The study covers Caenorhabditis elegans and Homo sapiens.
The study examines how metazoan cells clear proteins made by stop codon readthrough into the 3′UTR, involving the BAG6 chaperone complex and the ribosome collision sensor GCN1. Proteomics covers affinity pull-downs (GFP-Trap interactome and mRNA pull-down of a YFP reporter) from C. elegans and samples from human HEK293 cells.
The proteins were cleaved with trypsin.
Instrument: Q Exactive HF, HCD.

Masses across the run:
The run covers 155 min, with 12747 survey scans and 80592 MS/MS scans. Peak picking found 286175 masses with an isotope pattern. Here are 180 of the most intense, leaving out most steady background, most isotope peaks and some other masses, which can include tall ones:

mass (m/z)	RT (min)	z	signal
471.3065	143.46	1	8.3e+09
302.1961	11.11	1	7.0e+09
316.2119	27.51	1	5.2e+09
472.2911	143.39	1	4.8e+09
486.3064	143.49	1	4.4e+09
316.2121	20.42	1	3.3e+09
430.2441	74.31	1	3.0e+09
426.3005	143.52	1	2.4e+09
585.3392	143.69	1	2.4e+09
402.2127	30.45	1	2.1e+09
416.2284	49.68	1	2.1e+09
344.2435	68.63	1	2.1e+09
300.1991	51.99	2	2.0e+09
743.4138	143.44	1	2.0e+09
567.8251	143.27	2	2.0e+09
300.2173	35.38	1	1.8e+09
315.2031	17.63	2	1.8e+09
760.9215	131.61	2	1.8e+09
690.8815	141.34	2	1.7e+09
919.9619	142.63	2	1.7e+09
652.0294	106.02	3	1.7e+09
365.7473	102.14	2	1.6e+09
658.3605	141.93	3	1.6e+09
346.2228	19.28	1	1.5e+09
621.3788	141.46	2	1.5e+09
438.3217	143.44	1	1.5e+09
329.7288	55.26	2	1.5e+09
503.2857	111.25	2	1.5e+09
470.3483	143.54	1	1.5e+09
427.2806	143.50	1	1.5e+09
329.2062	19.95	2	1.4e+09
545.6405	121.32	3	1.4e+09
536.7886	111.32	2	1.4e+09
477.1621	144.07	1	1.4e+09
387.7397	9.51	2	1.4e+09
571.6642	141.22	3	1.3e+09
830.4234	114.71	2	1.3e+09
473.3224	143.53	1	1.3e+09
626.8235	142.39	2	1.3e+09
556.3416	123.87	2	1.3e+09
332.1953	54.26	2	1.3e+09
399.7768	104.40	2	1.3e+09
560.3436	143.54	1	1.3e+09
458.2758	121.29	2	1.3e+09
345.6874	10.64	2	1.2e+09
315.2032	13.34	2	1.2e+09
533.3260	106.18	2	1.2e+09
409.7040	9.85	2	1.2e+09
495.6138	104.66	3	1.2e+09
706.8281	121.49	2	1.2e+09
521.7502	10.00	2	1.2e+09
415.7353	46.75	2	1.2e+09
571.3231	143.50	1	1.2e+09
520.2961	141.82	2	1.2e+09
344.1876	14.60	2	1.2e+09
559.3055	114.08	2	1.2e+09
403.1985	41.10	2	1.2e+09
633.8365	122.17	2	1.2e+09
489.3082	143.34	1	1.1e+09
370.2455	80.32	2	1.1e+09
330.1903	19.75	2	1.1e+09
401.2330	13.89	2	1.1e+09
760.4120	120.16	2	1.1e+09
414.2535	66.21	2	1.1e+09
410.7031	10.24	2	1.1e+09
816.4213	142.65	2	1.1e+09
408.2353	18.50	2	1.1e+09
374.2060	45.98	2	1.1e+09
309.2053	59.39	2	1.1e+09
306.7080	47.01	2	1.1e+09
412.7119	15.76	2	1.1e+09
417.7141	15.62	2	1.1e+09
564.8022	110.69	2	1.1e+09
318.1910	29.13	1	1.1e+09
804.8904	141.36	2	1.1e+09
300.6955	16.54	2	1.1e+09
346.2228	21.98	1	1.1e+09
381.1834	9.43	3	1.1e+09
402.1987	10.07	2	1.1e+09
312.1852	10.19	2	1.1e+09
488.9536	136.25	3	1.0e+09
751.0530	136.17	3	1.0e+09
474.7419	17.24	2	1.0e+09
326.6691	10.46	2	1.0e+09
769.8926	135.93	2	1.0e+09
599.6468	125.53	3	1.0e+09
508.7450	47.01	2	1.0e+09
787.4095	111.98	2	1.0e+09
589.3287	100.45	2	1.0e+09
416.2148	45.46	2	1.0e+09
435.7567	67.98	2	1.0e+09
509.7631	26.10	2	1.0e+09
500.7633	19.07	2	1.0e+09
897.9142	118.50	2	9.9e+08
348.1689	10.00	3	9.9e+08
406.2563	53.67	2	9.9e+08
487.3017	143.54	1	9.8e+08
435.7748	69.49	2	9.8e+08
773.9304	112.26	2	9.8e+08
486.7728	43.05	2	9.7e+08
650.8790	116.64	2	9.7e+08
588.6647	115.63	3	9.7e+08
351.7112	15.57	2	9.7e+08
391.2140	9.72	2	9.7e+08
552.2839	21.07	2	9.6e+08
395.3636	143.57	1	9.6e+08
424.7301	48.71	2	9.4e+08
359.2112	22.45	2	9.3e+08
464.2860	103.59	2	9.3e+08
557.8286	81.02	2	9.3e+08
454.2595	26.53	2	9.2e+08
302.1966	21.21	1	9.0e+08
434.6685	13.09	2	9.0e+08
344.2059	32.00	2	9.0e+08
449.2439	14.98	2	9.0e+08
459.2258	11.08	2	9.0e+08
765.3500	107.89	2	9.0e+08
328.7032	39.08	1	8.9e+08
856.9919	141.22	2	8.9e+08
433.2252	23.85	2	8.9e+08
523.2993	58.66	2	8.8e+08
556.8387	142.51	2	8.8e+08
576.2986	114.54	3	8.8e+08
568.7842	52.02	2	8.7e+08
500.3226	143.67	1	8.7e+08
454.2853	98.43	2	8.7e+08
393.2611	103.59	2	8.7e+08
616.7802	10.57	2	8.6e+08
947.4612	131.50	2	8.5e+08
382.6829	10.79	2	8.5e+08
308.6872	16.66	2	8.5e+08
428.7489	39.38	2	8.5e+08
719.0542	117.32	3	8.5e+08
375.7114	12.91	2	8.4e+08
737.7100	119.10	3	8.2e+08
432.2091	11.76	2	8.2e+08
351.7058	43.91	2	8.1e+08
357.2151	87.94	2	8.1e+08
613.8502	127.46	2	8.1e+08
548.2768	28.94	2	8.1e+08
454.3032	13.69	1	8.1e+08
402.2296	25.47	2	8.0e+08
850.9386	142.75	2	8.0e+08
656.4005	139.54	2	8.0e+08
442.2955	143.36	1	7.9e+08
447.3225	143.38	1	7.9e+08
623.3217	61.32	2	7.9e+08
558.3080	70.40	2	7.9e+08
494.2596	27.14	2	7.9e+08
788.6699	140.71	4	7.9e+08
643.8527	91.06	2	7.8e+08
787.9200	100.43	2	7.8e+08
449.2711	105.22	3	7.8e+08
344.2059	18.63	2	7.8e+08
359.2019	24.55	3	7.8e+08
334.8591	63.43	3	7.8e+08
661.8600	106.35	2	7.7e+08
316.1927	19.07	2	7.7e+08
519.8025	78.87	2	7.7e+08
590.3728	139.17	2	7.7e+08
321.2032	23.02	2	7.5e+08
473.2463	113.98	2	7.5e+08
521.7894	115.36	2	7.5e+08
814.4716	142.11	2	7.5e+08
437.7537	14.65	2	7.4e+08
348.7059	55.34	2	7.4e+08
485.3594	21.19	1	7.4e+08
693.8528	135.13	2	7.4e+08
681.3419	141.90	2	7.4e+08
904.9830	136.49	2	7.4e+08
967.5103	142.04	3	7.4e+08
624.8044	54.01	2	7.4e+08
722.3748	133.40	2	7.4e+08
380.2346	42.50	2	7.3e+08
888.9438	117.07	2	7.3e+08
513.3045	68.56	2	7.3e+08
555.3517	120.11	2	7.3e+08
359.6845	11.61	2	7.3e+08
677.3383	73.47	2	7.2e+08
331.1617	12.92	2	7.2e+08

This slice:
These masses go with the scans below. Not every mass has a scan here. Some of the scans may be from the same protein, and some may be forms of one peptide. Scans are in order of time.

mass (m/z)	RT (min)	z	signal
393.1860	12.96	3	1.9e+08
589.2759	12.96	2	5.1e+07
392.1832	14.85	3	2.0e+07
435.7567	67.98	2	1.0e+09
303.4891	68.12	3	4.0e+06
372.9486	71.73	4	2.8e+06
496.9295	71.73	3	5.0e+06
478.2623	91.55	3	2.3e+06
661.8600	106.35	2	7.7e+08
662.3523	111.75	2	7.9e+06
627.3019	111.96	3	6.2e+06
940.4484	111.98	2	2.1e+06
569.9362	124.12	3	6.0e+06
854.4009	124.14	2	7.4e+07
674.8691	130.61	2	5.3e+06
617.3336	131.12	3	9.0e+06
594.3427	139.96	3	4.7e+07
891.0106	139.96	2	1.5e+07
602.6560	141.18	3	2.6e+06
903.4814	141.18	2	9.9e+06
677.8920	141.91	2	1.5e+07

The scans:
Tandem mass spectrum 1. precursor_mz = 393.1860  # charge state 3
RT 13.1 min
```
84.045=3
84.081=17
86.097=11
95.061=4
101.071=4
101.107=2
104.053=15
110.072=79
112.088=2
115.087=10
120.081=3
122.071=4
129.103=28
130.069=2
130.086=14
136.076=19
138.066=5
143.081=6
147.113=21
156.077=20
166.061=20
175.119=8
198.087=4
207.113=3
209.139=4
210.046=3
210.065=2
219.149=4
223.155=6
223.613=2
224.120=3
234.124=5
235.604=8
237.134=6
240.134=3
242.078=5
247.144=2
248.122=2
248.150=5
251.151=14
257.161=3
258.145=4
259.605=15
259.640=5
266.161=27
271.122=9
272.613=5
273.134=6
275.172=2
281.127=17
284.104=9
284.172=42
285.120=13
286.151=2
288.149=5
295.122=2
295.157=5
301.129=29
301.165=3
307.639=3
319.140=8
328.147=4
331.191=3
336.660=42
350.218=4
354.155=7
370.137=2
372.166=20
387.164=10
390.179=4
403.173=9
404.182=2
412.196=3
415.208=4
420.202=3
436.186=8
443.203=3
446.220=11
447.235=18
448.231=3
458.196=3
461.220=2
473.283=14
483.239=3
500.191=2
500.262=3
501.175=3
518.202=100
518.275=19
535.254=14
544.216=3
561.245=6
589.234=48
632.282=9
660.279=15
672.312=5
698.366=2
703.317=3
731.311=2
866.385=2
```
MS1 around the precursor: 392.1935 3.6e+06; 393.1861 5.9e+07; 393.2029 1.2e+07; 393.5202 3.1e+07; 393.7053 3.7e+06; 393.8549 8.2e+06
Assignment: MRDDAAAYHK (almost certain)
Fragment assignments: [(84.081, "imm. K-NH3"), (101.107, "imm. K"), (104.053, "imm. M"), (110.072, "imm. H"), (112.088, "imm. R-NH3"), (115.087, "int. AA-CO"), (129.103, "y(1)-H2O"), (130.086, "y(1)-NH3"), (136.076, "imm. Y"), (143.081, "int. AA"), (147.113, "y(1)"), (224.120, "y(3)²⁺"), (259.605, "b(4)²⁺"), (259.640, "y(4)²⁺"), (266.161, "y(2)-H2O"), (271.122, "b(2)-NH3"), (273.134, "int. YH-CO"), (284.172, "y(2)"), (288.149, "b(2)"), (295.122, "b(5)²⁺"), (295.157, "y(5)²⁺"), (301.129, "int. YH"), (372.166, "int. AYH"), (387.164, "int. RDD"), (403.173, "b(3)"), (443.203, "int. AAYH"), (447.235, "y(3)"), (458.196, "int. RDDA"), (500.191, "b(4)-H2O"), (500.262, "y(4)-H2O"), (501.175, "b(4)-NH3"), (518.202, "b(4)"), (518.275, "y(4)"), (561.245, "a(5)"), (589.234, "b(5)"), (632.282, "a(6)"), (660.279, "b(6)"), (703.317, "a(7)"), (731.311, "b(7)")]

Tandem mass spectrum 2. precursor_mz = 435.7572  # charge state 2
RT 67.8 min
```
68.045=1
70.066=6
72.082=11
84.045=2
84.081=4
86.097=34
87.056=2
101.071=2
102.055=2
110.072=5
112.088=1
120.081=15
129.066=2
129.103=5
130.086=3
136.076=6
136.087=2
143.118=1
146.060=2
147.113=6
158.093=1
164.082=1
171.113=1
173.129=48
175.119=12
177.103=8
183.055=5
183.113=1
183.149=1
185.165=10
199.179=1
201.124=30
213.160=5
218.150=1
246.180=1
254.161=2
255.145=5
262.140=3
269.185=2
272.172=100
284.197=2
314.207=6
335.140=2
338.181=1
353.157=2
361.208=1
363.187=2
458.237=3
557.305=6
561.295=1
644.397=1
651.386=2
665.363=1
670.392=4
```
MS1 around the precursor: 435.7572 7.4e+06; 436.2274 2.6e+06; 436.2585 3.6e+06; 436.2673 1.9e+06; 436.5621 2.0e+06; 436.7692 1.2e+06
Assignment: SLLVADPR (highly likely)
Fragment assignments: [(70.066, "imm. P"), (72.082, "imm. V"), (86.097, "imm. L/I"), (112.088, "imm. R-NH3"), (143.118, "int. VA-CO"), (158.093, "y(1)-NH3"), (171.113, "int. VA"), (173.129, "a(2)"), (175.119, "y(1)"), (183.113, "b(2)-H2O"), (185.165, "int. LV-CO"), (201.124, "b(2)"), (213.160, "int. LV"), (254.161, "y(2)-H2O"), (255.145, "y(2)-NH3"), (272.172, "y(2)"), (284.197, "int. LVA"), (314.207, "b(3)"), (458.237, "y(4)"), (557.305, "y(5)"), (670.392, "y(6)")]

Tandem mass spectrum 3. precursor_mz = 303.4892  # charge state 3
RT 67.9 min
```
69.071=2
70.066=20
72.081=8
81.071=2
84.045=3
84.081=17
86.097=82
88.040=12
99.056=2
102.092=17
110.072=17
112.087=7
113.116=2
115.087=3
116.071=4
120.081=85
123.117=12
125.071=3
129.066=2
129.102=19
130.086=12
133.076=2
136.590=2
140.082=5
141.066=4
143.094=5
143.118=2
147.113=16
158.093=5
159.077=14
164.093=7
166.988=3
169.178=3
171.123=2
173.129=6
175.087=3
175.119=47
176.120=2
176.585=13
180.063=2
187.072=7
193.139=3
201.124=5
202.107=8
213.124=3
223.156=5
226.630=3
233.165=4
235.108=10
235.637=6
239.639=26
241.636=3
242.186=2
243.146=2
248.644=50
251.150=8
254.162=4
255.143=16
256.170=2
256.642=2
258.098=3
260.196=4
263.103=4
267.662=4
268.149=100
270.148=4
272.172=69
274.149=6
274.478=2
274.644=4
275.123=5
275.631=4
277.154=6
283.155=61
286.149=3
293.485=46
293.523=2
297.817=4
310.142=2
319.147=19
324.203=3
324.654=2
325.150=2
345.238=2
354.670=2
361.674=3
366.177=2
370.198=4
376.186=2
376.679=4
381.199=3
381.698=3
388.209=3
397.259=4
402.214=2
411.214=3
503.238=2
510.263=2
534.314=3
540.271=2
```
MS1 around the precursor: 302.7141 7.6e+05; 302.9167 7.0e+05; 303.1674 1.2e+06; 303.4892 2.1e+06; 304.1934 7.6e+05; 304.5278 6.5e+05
Against scan 2, this peptide measures about 37.95 Da heavier. Shared peaks include scan 2's b(2), y(1) and y(2).
Assignment: SLLVADPR and a calcium ion in place of two protons (+37.947 Da), position not fixed by the fragments (more likely than not)
Fragment assignments: [(70.066, "imm. P"), (72.081, "imm. V"), (86.097, "imm. L/I"), (112.087, "imm. R-NH3"), (136.590, "y(2)²⁺"), (158.093, "y(1)-NH3"), (173.129, "a(2)"), (175.119, "y(1)"), (201.124, "b(2)"), (254.162, "y(2)-H2O"), (255.143, "y(2)-NH3"), (272.172, "y(2)"), (274.478, "y(7)³⁺"), (297.817, "parent-NH3³⁺"), (354.670, "y(6)²⁺"), (411.214, "y(7)²⁺")]

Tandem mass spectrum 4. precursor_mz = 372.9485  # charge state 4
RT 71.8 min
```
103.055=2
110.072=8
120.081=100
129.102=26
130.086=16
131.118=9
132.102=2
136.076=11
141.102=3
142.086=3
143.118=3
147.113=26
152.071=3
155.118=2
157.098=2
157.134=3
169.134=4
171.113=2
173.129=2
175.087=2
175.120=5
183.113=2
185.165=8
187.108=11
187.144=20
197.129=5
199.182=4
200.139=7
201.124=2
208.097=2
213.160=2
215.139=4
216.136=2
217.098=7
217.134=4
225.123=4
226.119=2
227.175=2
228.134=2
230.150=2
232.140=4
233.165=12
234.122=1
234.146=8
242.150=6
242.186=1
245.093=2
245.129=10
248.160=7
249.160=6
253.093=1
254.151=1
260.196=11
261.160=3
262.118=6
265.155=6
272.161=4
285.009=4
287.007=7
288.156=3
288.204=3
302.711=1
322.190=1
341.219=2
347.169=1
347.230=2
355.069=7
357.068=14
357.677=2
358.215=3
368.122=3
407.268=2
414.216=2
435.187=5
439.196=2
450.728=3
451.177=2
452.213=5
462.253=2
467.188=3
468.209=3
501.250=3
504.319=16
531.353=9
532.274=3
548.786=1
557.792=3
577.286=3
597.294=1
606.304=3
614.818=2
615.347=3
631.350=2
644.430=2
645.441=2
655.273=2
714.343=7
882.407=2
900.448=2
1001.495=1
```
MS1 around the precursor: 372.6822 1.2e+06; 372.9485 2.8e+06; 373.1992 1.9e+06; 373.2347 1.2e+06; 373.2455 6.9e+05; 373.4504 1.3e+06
Assignment: LFNLTK[Carboxymethyl]HDDVTK (more likely than not)
Fragment assignments: [(110.072, "imm. H"), (120.081, "imm. F"), (129.102, "y(1)-H2O"), (130.086, "y(1)-NH3"), (147.113, "y(1)"), (230.150, "y(2)-H2O"), (233.165, "a(2)"), (248.160, "y(2)"), (261.160, "b(2)"), (347.230, "y(3)"), (357.677, "y(6)²⁺"), (368.122, "int. HDD"), (439.196, "int. K[Carboxymethyl]HD"), (450.728, "y(7)²⁺"), (462.253, "y(4)"), (467.188, "int. HDDV"), (501.250, "y(8)²⁺"), (548.786, "y(9)-H2O²⁺"), (557.792, "y(9)²⁺"), (577.286, "y(5)"), (606.304, "y(10)-NH3²⁺"), (614.818, "y(10)²⁺"), (714.343, "y(6)"), (900.448, "y(7)"), (1001.495, "y(8)")]

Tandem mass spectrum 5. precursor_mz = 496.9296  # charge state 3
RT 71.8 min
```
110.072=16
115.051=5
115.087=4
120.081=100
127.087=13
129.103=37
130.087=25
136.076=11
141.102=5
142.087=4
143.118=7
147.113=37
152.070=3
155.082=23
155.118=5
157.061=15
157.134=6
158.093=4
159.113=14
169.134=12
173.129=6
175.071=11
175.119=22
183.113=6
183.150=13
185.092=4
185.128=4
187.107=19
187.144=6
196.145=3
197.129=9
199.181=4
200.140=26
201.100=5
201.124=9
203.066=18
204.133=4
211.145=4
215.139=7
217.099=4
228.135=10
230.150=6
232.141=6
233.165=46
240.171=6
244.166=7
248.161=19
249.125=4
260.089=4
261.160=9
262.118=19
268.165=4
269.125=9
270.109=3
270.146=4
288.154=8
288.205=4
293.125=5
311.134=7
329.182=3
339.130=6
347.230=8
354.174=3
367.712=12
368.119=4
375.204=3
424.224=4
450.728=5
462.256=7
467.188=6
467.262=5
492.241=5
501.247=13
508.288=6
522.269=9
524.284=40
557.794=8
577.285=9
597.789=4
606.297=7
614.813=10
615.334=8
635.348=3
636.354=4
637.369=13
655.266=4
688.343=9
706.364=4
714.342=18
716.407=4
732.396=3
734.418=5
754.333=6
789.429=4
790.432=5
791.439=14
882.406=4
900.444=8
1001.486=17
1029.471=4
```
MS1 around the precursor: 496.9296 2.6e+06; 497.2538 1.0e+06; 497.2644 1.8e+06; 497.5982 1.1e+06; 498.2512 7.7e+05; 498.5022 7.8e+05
Assignment: LFNLTK[Carboxymethyl]HDDVTK (more likely than not)
Fragment assignments: [(110.072, "imm. H"), (120.081, "imm. F"), (129.103, "y(1)-H2O"), (130.087, "y(1)-NH3"), (147.113, "y(1)"), (230.150, "y(2)-H2O"), (233.165, "a(2)"), (248.161, "y(2)"), (261.160, "b(2)"), (329.182, "int. NLT"), (347.230, "y(3)"), (368.119, "int. HDD"), (375.204, "b(3)"), (450.728, "y(7)²⁺"), (462.256, "y(4)"), (467.188, "int. HDDV"), (492.241, "y(8)-H2O²⁺"), (501.247, "y(8)²⁺"), (557.794, "y(9)²⁺"), (577.285, "y(5)"), (606.297, "y(10)-NH3²⁺"), (614.813, "y(10)²⁺"), (688.343, "y(11)²⁺"), (714.342, "y(6)"), (900.444, "y(7)"), (1001.486, "y(8)")]

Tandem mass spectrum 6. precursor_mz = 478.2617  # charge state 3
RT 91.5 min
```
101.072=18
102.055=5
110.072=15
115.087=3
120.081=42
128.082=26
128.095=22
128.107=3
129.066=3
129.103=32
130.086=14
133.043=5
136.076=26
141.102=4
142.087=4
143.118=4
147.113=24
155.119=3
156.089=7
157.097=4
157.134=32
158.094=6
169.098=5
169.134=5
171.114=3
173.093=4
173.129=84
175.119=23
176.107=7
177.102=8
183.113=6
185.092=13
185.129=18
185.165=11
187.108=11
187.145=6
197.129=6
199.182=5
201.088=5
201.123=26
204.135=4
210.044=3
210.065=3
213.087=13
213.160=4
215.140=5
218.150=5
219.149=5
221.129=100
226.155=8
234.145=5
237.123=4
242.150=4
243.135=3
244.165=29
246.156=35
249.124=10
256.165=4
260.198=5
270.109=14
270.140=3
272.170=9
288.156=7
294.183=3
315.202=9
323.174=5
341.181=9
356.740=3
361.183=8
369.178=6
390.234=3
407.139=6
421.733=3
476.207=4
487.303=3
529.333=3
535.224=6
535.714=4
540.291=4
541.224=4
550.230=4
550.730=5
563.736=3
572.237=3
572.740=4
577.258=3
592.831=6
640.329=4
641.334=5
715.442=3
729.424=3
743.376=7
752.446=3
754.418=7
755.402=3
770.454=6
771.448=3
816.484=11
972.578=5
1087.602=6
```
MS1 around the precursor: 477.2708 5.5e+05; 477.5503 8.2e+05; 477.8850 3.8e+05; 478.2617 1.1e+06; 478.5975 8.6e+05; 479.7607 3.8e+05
Assignment: TFPDGVTK[Carboxymethyl]TIAPK (more likely than not)
Fragment assignments: [(120.081, "imm. F"), (129.103, "y(1)-H2O"), (130.086, "y(1)-NH3"), (147.113, "y(1)"), (221.129, "a(2)"), (226.155, "y(2)-H2O"), (244.165, "y(2)"), (249.124, "b(2)"), (256.165, "y(5)-H2O²⁺"), (270.109, "int. PDG"), (315.202, "y(3)"), (369.178, "int. PDGV"), (529.333, "y(5)"), (592.831, "y(11)²⁺"), (715.442, "y(6)"), (816.484, "y(7)"), (972.578, "y(9)"), (1087.602, "y(10)")]

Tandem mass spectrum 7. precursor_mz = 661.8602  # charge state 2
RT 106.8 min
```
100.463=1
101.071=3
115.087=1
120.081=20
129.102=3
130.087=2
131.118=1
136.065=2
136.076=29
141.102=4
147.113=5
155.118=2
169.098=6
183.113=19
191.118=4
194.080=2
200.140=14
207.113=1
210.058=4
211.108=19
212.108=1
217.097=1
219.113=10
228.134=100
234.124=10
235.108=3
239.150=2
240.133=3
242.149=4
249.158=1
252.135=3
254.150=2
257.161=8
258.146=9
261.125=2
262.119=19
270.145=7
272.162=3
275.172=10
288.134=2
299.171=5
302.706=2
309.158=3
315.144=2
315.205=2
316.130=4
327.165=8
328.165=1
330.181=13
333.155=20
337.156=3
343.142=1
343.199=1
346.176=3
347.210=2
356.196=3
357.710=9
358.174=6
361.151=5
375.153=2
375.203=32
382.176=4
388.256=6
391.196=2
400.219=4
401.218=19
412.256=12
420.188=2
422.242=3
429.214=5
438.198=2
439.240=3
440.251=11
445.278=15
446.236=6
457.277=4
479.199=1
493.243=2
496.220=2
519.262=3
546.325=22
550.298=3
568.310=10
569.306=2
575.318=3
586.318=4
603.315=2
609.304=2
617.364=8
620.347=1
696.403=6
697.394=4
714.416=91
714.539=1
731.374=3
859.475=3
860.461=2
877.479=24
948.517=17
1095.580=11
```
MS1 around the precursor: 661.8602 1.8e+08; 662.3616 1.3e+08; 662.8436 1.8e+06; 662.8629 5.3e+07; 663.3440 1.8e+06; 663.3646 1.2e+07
Assignment: LNFAYPATGLQK (almost certain)
Fragment assignments: [(101.071, "imm. Q"), (120.081, "imm. F"), (129.102, "y(1)-H2O"), (130.087, "y(1)-NH3"), (136.076, "imm. Y"), (141.102, "int. PA-CO"), (147.113, "y(1)"), (169.098, "int. PA"), (191.118, "int. FA-CO"), (200.140, "a(2)"), (207.113, "int. AY-CO"), (211.108, "b(2)-NH3"), (219.113, "int. FA"), (228.134, "b(2)"), (234.124, "int. NF-CO"), (235.108, "int. AY"), (242.149, "int. LQ"), (252.135, "int. PAT-H2O"), (254.150, "int. TGL-H2O"), (257.161, "y(2)-H2O"), (258.146, "y(2)-NH3"), (261.125, "int. YP"), (262.119, "int. NF"), (270.145, "int. PAT"), (272.162, "int. TGL"), (275.172, "y(2)"), (299.171, "int. GLQ"), (327.165, "int. PATG"), (333.155, "int. NFA"), (343.199, "int. ATGL"), (347.210, "a(3)"), (357.710, "y(7)²⁺"), (358.174, "b(3)-NH3"), (375.203, "b(3)"), (382.176, "int. FAY"), (388.256, "y(3)"), (400.219, "int. TGLQ"), (429.214, "b(4)-NH3"), (439.240, "y(8)²⁺"), (440.251, "int. PATGL"), (445.278, "y(4)"), (446.236, "b(4)"), (496.220, "int. NFAY"), (546.325, "y(5)"), (568.310, "int. PATGLQ"), (609.304, "b(5)"), (617.364, "y(6)"), (696.403, "y(7)-H2O"), (697.394, "y(7)-NH3"), (714.416, "y(7)"), (859.475, "y(8)-H2O"), (877.479, "y(8)"), (948.517, "y(9)"), (1095.580, "y(10)")]

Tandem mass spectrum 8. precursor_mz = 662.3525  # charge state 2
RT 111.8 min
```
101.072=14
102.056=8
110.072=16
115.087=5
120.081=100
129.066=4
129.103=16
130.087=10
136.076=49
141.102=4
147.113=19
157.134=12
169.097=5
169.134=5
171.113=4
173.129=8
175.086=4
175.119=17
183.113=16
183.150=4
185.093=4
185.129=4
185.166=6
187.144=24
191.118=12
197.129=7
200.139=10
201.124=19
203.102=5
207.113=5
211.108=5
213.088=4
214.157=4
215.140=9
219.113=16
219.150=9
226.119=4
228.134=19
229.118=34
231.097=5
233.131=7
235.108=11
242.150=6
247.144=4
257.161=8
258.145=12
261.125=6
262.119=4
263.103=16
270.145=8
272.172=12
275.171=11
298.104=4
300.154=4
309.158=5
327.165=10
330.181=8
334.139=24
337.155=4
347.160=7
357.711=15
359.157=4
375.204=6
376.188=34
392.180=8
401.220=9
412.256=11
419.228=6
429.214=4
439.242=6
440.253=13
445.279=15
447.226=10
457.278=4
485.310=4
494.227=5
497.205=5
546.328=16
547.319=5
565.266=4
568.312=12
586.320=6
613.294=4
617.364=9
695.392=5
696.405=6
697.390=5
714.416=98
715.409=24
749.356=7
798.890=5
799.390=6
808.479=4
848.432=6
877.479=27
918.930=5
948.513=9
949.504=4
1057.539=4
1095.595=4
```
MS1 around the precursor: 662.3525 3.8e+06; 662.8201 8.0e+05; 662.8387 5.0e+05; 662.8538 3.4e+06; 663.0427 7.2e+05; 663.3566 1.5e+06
Compared with scan 7, this peptide measures about 0.98 Da heavier. The peaks in common include scan 7's y(5), y(6), y(7), y(7)²⁺, y(8), y(8)²⁺, y(9) and y(10). Moved by the same mass: that scan's b(2) to 229.118, b(3) to 376.188, b(4) to 447.226.
Assignment: LN[Deamidated]FAYPATGLQK (highly likely)
Fragment assignments: [(101.072, "imm. Q"), (120.081, "imm. F"), (129.103, "y(1)-H2O"), (130.087, "y(1)-NH3"), (136.076, "imm. Y"), (141.102, "int. PA-CO"), (147.113, "y(1)"), (169.097, "int. PA"), (171.113, "int. GL"), (191.118, "int. FA-CO"), (201.124, "a(2)"), (207.113, "int. AY-CO"), (211.108, "b(2)-H2O"), (214.157, "int. LQ-CO"), (219.113, "int. FA"), (229.118, "b(2)"), (233.131, "int. YP-CO"), (235.108, "int. AY"), (242.150, "int. LQ"), (257.161, "y(2)-H2O"), (258.145, "y(2)-NH3"), (261.125, "int. YP"), (263.103, "int. N[Deamidated]F"), (270.145, "int. PAT"), (275.171, "y(2)"), (327.165, "int. PATG"), (334.139, "int. N[Deamidated]FA"), (357.711, "y(7)²⁺"), (359.157, "b(3)-NH3"), (376.188, "b(3)"), (419.228, "a(4)"), (429.214, "b(4)-H2O"), (439.242, "y(8)²⁺"), (440.253, "int. PATGL"), (445.279, "y(4)"), (447.226, "b(4)"), (497.205, "int. N[Deamidated]FAY"), (546.328, "y(5)"), (568.312, "int. PATGLQ"), (617.364, "y(6)"), (696.405, "y(7)-H2O"), (697.390, "y(7)-NH3"), (714.416, "y(7)"), (877.479, "y(8)"), (948.513, "y(9)"), (1095.595, "y(10)")]

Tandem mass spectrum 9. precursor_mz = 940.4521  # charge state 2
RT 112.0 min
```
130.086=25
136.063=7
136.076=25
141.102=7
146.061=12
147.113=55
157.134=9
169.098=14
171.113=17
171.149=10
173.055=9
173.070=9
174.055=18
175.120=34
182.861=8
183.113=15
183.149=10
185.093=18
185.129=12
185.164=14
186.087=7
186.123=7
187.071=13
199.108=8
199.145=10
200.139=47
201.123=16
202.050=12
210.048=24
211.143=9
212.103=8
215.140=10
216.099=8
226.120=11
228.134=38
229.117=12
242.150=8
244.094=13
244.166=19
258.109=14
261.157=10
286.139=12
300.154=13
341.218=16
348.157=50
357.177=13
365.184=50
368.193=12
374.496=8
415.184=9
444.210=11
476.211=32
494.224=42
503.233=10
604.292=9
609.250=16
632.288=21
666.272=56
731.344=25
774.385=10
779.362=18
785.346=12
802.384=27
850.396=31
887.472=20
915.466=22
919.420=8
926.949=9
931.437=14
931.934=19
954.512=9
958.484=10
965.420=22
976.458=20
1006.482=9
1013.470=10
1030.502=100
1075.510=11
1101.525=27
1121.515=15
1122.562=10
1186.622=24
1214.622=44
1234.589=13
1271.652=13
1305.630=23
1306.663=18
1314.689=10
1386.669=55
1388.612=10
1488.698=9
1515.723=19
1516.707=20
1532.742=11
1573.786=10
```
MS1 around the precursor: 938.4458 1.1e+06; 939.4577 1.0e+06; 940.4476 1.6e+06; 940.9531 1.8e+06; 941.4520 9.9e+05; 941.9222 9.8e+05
Assignment: RMSQEVAIDALGDEW[Dioxidation]K (highly likely)
Fragment assignments: [(130.086, "y(1)-NH3"), (147.113, "y(1)"), (157.134, "int. AI-CO"), (171.113, "int. VA"), (173.055, "int. GD"), (185.129, "int. AI"), (187.071, "int. DA"), (201.123, "int. EV-CO"), (216.099, "int. SQ"), (229.117, "int. EV"), (242.150, "int. ALG"), (258.109, "int. QE"), (286.139, "int. LGD"), (300.154, "int. EVA"), (348.157, "y(2)-NH3"), (357.177, "b(3)-H2O"), (365.184, "y(2)"), (415.184, "int. LGDE"), (444.210, "int. SQEV"), (476.211, "y(3)-H2O"), (494.224, "y(3)"), (503.233, "b(4)"), (604.292, "a(5)"), (609.250, "y(4)"), (632.288, "b(5)"), (666.272, "y(5)"), (731.344, "b(6)"), (779.362, "y(6)"), (785.346, "b(7)-NH3"), (802.384, "b(7)"), (850.396, "y(7)"), (887.472, "a(8)"), (915.466, "b(8)"), (931.437, "parent-H2O²⁺"), (931.934, "parent-NH3²⁺"), (965.420, "y(8)"), (1013.470, "b(9)-NH3"), (1030.502, "b(9)"), (1101.525, "b(10)"), (1186.622, "a(11)"), (1214.622, "b(11)"), (1271.652, "b(12)"), (1386.669, "b(13)"), (1488.698, "y(13)-NH3"), (1515.723, "b(14)")]

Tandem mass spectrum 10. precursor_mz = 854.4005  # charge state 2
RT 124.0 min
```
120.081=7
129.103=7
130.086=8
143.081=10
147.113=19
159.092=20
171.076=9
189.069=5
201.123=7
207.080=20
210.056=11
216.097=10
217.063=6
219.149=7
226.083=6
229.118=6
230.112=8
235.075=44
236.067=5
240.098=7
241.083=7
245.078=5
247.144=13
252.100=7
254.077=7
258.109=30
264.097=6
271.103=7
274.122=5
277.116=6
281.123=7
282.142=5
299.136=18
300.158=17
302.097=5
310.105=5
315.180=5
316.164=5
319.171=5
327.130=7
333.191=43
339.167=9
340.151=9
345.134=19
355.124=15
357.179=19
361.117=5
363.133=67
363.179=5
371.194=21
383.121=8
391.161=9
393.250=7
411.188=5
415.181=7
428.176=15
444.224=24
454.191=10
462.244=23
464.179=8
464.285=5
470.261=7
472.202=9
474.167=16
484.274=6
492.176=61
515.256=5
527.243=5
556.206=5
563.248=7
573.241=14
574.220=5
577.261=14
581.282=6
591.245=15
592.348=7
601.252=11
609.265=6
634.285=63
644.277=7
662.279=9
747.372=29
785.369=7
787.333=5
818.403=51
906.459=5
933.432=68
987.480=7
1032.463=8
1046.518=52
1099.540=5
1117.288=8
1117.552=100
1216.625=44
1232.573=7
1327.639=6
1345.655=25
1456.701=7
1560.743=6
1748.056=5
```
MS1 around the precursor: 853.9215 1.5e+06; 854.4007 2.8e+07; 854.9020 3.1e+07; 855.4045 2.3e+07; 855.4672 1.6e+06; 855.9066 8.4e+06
Assignment: M[Oxidation]SQEVAIDALGDEWK (almost certain)
Fragment assignments: [(129.103, "y(1)-H2O"), (130.086, "y(1)-NH3"), (147.113, "y(1)"), (159.092, "imm. W"), (171.076, "b(2)-CH4SO"), (201.123, "int. EV-CO"), (207.080, "a(2)"), (216.097, "int. SQ"), (217.063, "b(2)-H2O"), (229.118, "int. EV"), (230.112, "int. QE-CO"), (235.075, "b(2)"), (240.098, "int. QE-H2O"), (245.078, "int. DE"), (258.109, "int. QE"), (299.136, "b(3)-CH4SO"), (300.158, "int. EVA"), (302.097, "int. GDE"), (315.180, "y(2)-H2O"), (316.164, "y(2)-NH3"), (333.191, "y(2)"), (339.167, "int. QEV-H2O"), (357.179, "int. QEV"), (363.133, "b(3)"), (371.194, "int. AIDA"), (415.181, "int. LGDE"), (428.176, "b(4)-CH4SO"), (444.224, "y(3)-H2O"), (464.179, "a(4)"), (474.167, "b(4)-H2O"), (492.176, "b(4)"), (515.256, "y(9)-NH3²⁺"), (527.243, "b(5)-CH4SO"), (563.248, "a(5)"), (573.241, "b(5)-H2O"), (574.220, "b(5)-NH3"), (577.261, "y(4)"), (591.245, "b(5)"), (634.285, "y(5)"), (644.277, "b(6)-H2O"), (662.279, "b(6)"), (747.372, "y(6)"), (818.403, "y(7)"), (933.432, "y(8)"), (1046.518, "y(9)"), (1099.540, "y(10)-H2O"), (1117.552, "y(10)"), (1216.625, "y(11)"), (1327.639, "y(12)-H2O"), (1345.655, "y(12)"), (1456.701, "y(13)-NH3"), (1560.743, "y(14)")]

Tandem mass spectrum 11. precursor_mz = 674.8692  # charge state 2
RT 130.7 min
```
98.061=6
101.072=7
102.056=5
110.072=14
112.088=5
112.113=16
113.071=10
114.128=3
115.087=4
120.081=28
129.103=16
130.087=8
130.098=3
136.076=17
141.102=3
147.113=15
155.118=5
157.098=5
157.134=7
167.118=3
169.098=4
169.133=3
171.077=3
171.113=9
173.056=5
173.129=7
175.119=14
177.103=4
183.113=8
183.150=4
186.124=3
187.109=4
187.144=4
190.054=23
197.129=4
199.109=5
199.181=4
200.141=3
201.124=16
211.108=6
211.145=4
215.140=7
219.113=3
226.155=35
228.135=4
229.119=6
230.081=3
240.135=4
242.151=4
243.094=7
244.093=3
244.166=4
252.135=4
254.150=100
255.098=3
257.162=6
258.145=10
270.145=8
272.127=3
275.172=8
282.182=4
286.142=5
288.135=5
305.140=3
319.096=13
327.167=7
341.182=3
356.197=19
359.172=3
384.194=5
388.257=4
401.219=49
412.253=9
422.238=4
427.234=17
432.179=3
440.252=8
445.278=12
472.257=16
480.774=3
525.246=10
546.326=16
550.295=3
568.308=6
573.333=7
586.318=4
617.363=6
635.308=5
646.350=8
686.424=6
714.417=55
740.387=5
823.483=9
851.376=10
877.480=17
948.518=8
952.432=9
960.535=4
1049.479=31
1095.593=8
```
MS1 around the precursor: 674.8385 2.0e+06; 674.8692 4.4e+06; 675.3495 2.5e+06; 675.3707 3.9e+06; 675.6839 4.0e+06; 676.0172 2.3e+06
Relative to scan 7, the neutral mass is about 26.02 Da heavier. Shared peaks include scan 7's y(3), y(4), y(5), y(6), y(7), y(8), y(9) and y(10). Shifted by that mass: that scan's b(2) to 254.150, b(3) to 401.219, b(4) to 472.257.
Assignment: [Delta:H(2)C(2)]-LNFAYPATGLQK (highly likely)
Fragment assignments: [(101.072, "imm. Q"), (112.113, "a(1)"), (120.081, "imm. F"), (129.103, "y(1)-H2O"), (130.087, "y(1)-NH3"), (136.076, "imm. Y"), (141.102, "int. PA-CO"), (147.113, "y(1)"), (169.098, "int. PA"), (171.113, "int. GL"), (219.113, "int. FA"), (226.155, "a(2)"), (242.151, "int. LQ"), (252.135, "int. PAT-H2O"), (254.150, "b(2)"), (257.162, "y(2)-H2O"), (258.145, "y(2)-NH3"), (270.145, "int. PAT"), (275.172, "y(2)"), (327.167, "int. PATG"), (384.194, "b(3)-NH3"), (388.257, "y(3)"), (401.219, "b(3)"), (440.252, "int. PATGL"), (445.278, "y(4)"), (472.257, "b(4)"), (546.326, "y(5)"), (568.308, "int. PATGLQ"), (617.363, "y(6)"), (714.417, "y(7)"), (877.480, "y(8)"), (948.518, "y(9)"), (1095.593, "y(10)")]

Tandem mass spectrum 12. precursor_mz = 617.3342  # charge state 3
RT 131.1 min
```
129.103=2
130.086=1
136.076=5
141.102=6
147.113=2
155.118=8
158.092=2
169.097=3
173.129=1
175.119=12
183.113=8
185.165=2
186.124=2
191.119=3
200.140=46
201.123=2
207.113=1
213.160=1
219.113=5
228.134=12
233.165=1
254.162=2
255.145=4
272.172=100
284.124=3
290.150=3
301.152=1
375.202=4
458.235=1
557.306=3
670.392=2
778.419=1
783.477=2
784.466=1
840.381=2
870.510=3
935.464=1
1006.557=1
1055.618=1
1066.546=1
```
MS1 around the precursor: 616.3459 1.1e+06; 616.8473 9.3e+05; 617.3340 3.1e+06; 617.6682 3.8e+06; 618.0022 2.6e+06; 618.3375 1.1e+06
Against scan 2, the neutral mass is about 979.48 Da heavier. The peaks in common include that scan's y(1), y(2), y(4), y(5) and y(6).
Assignment: NIFAAYDK[Carbamidomethyl]SLLVADPR (more likely than not)
Fragment assignments: [(136.076, "imm. Y"), (158.092, "y(1)-NH3"), (173.129, "int. SL-CO"), (175.119, "y(1)"), (183.113, "int. SL-H2O"), (185.165, "int. LV-CO"), (191.119, "int. FA-CO"), (200.140, "a(2)"), (201.123, "int. SL"), (213.160, "int. LV"), (219.113, "int. FA"), (228.134, "b(2)"), (254.162, "y(2)-H2O"), (255.145, "y(2)-NH3"), (272.172, "y(2)"), (284.124, "int. ADP"), (290.150, "int. FAA"), (301.152, "int. DK[Carbamidomethyl]"), (375.202, "b(3)"), (458.235, "y(4)"), (557.306, "y(5)"), (670.392, "y(6)"), (783.477, "y(7)"), (870.510, "y(8)"), (1055.618, "y(9)")]

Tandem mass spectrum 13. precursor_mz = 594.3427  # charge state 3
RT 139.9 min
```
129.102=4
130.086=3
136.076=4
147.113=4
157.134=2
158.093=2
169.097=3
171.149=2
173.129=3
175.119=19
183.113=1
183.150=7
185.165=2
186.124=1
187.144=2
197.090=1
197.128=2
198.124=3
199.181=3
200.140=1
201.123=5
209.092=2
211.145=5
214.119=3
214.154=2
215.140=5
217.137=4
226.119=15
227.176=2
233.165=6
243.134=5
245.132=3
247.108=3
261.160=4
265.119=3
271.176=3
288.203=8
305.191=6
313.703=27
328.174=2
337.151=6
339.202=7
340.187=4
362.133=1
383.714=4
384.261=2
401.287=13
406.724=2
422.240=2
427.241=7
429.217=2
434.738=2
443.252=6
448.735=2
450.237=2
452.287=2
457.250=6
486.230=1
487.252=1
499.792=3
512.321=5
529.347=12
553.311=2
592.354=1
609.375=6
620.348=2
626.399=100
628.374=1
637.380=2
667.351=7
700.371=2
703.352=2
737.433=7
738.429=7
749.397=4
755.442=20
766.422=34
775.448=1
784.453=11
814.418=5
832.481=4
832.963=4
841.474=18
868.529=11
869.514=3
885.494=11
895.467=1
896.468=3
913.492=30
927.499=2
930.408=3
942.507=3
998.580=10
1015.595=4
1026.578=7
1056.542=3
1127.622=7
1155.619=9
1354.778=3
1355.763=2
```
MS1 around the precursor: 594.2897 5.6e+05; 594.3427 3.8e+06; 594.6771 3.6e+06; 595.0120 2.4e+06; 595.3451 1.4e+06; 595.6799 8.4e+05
Assignment: VNGRPLEFLEPQILR (almost certain)
Fragment assignments: [(158.093, "y(1)-NH3"), (175.119, "y(1)"), (183.150, "int. PL-CO"), (186.124, "a(2)"), (197.090, "b(2)-NH3"), (198.124, "int. PQ-CO"), (199.181, "int. IL-CO"), (211.145, "int. PL"), (214.119, "b(2)"), (215.140, "int. LE-CO"), (226.119, "int. PQ"), (227.176, "int. IL"), (233.165, "int. FL-CO"), (243.134, "int. LE"), (261.160, "int. FL"), (271.176, "y(2)-NH3"), (288.203, "y(2)"), (305.191, "y(5)-NH3²⁺"), (313.703, "y(5)²⁺"), (328.174, "int. NGR"), (339.202, "int. PQI"), (340.187, "int. PLE"), (383.714, "b(7)²⁺"), (384.261, "y(3)-NH3"), (401.287, "y(3)"), (427.241, "b(4)"), (448.735, "b(8)-NH3²⁺"), (452.287, "int. PQIL"), (457.250, "b(8)²⁺"), (499.792, "y(8)-NH3²⁺"), (512.321, "y(4)-NH3"), (529.347, "y(4)"), (609.375, "y(5)-NH3"), (620.348, "b(6)-NH3"), (626.399, "y(5)"), (637.380, "b(6)"), (737.433, "y(6)-H2O"), (738.429, "a(7)"), (749.397, "b(7)-NH3"), (755.442, "y(6)"), (766.422, "b(7)"), (775.448, "y(13)-H2O²⁺"), (784.453, "y(13)²⁺"), (832.963, "y(14)-NH3²⁺"), (841.474, "y(14)²⁺"), (868.529, "y(7)"), (885.494, "a(8)"), (896.468, "b(8)-NH3"), (913.492, "b(8)"), (998.580, "a(9)"), (1015.595, "y(8)"), (1026.578, "b(9)"), (1127.622, "y(9)-NH3"), (1155.619, "b(10)"), (1354.778, "y(11)")]

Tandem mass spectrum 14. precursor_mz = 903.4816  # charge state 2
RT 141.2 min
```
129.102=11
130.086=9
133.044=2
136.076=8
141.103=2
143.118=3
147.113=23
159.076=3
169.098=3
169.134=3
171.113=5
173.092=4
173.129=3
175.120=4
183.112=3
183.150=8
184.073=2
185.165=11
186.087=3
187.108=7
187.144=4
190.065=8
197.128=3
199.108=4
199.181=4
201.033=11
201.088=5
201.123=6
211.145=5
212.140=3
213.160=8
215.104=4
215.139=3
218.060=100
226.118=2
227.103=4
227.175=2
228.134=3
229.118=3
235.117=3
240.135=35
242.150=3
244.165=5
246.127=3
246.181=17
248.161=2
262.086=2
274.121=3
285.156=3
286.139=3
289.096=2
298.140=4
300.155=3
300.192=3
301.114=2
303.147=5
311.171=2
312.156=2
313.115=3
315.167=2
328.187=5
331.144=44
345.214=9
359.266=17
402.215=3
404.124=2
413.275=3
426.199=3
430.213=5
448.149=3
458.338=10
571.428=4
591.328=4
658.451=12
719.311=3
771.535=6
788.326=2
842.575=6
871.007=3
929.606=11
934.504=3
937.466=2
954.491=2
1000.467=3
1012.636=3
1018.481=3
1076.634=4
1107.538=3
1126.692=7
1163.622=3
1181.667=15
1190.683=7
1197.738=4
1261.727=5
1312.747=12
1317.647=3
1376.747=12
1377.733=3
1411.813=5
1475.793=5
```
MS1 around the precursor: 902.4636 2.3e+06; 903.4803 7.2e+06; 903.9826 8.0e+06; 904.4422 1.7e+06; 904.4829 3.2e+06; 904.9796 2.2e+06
Assignment: GC[Carbamidomethyl]IVDANM[Oxidation]SALSLVIVK (almost certain)
Fragment assignments: [(129.102, "y(1)-H2O"), (130.086, "y(1)-NH3"), (133.044, "imm. C(cam)"), (147.113, "y(1)"), (159.076, "int. SA"), (173.129, "int. LS-CO"), (183.112, "int. LS-H2O"), (185.165, "int. IV-CO"), (186.087, "int. AN"), (187.108, "int. VD-CO"), (190.065, "a(2)"), (201.123, "int. LS"), (213.160, "int. IV"), (215.104, "int. VD"), (218.060, "b(2)"), (246.127, "int. C[Carbamidomethyl]I-CO"), (246.181, "y(2)"), (262.086, "int. NM[Oxidation]"), (274.121, "int. C[Carbamidomethyl]I"), (286.139, "int. VDA"), (300.192, "int. SLV"), (301.114, "int. DAN"), (303.147, "a(3)"), (328.187, "int. IVD"), (331.144, "b(3)"), (359.266, "y(3)"), (402.215, "a(4)"), (413.275, "y(8)-NH3²⁺"), (430.213, "b(4)"), (448.149, "int. DANM[Oxidation]"), (458.338, "y(4)"), (658.451, "y(6)"), (771.535, "y(7)"), (842.575, "y(8)"), (929.606, "y(9)"), (1012.636, "y(10)-CH4SO"), (1076.634, "y(10)"), (1126.692, "y(11)-CH4SO"), (1190.683, "y(11)"), (1261.727, "y(12)"), (1312.747, "y(13)-CH4SO"), (1376.747, "y(13)"), (1411.813, "y(14)-CH4SO")]

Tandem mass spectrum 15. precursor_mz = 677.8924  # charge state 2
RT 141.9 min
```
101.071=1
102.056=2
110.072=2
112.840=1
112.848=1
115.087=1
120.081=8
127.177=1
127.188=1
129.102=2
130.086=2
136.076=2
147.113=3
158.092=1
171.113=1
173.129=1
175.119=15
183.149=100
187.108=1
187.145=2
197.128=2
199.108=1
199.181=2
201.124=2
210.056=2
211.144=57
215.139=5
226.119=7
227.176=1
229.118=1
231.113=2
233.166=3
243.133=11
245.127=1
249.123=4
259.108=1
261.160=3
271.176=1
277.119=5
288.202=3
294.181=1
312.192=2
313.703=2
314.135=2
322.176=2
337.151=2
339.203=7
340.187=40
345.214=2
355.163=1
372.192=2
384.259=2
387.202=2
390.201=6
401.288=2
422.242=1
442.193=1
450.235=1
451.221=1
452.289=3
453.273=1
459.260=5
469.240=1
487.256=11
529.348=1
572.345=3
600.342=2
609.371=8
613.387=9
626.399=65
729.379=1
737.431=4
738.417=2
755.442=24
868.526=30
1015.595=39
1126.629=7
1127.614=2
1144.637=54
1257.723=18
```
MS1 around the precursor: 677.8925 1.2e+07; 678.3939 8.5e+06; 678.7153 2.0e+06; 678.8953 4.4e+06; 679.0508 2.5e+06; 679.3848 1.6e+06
Against scan 13, the neutral mass is about 426.24 Da lighter. The peaks in common include scan 13's y(2), y(3), y(4), y(5), y(5)²⁺, y(6), y(7) and y(8). Shifted by that mass: scan 13's b(6) to 211.144 (b(2) here), b(7) to 340.187 (b(3) here), b(8) to 487.256 (b(4) here), b(9) to 600.342 (b(5) here), b(10) to 729.379 (b(6) here).
Assignment: PLEFLEPQILR (almost certain)
Fragment assignments: [(101.071, "imm. Q"), (102.056, "imm. E"), (120.081, "imm. F"), (158.092, "y(1)-NH3"), (175.119, "y(1)"), (183.149, "a(2)"), (199.181, "int. IL-CO"), (211.144, "b(2)"), (215.139, "int. LE-CO"), (226.119, "int. PQ"), (227.176, "int. IL"), (233.166, "int. FL-CO"), (243.133, "int. LE"), (249.123, "int. EF-CO"), (259.108, "int. EF-H2O"), (261.160, "int. FL"), (271.176, "y(2)-NH3"), (277.119, "int. EF"), (288.202, "y(2)"), (312.192, "a(3)"), (313.703, "y(5)²⁺"), (322.176, "b(3)-H2O"), (337.151, "int. EPQ-H2O"), (339.203, "int. PQI"), (340.187, "b(3)"), (355.163, "int. EPQ"), (372.192, "int. LEF-H2O"), (384.259, "y(3)-NH3"), (390.201, "int. LEF"), (401.288, "y(3)"), (452.289, "int. PQIL"), (459.260, "a(4)"), (469.240, "b(4)-H2O"), (487.256, "b(4)"), (529.348, "y(4)"), (572.345, "a(5)"), (600.342, "b(5)"), (609.371, "y(5)-NH3"), (626.399, "y(5)"), (729.379, "b(6)"), (737.431, "y(6)-H2O"), (738.417, "y(6)-NH3"), (755.442, "y(6)"), (868.526, "y(7)"), (1015.595, "y(8)"), (1126.629, "y(9)-H2O"), (1127.614, "y(9)-NH3"), (1144.637, "y(9)"), (1257.723, "y(10)")]

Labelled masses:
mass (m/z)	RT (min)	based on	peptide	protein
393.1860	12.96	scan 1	MRDDAAAYHK	rps-6
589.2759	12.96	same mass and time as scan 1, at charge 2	MRDDAAAYHK	rps-6
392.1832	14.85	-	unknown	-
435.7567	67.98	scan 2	SLLVADPR	rps-16
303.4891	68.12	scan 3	SLLVADPR with a calcium ion in place of two protons (+37.947 Da); the site is not settled (uncertain)	rps-16, if the peptide is right
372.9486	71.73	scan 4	LFNLTK[Carboxymethyl]HDDVTK (uncertain)	rps-6, if the peptide is right
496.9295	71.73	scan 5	LFNLTK[Carboxymethyl]HDDVTK (uncertain)	rps-6, if the peptide is right
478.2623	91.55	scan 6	TFPDGVTK[Carboxymethyl]TIAPK (uncertain)	rps-6, if the peptide is right
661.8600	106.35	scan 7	LNFAYPATGLQK	rps-6
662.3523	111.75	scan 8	LN[Deamidated]FAYPATGLQK	rps-6
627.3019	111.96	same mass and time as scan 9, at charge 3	RMSQEVAIDALGDEW[Dioxidation]K	rps-6
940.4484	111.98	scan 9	RMSQEVAIDALGDEW[Dioxidation]K	rps-6
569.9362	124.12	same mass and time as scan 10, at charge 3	M[Oxidation]SQEVAIDALGDEWK	rps-6
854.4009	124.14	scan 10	M[Oxidation]SQEVAIDALGDEWK	rps-6
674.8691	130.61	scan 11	[Delta:H(2)C(2)]-LNFAYPATGLQK	rps-6
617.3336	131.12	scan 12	NIFAAYDK[Carbamidomethyl]SLLVADPR (uncertain)	rps-16, if the peptide is right
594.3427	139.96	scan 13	VNGRPLEFLEPQILR	rps-16
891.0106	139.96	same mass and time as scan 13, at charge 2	VNGRPLEFLEPQILR	rps-16
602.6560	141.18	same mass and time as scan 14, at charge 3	GC[Carbamidomethyl]IVDANM[Oxidation]SALSLVIVK	rps-6
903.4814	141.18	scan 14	GC[Carbamidomethyl]IVDANM[Oxidation]SALSLVIVK	rps-6
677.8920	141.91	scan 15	PLEFLEPQILR	rps-16

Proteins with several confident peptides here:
- Scans 1, 7, 8, 9, 10, 11 and 14: 5 peptides of Small ribosomal subunit protein eS6 (rps-6, Q9NEN6). These scans cover residues 3-14, 31-46, 99-115 and 202-211 of its 246 residues. Scans 4, 5 and 6 may belong here too.
- Scans 2, 13 and 15: 3 peptides of Small ribosomal subunit protein uS9 (rps-16, Q22054). These scans cover residues 32-46 and 116-123 of its 144 residues. Scans 3 and 12 may belong here too.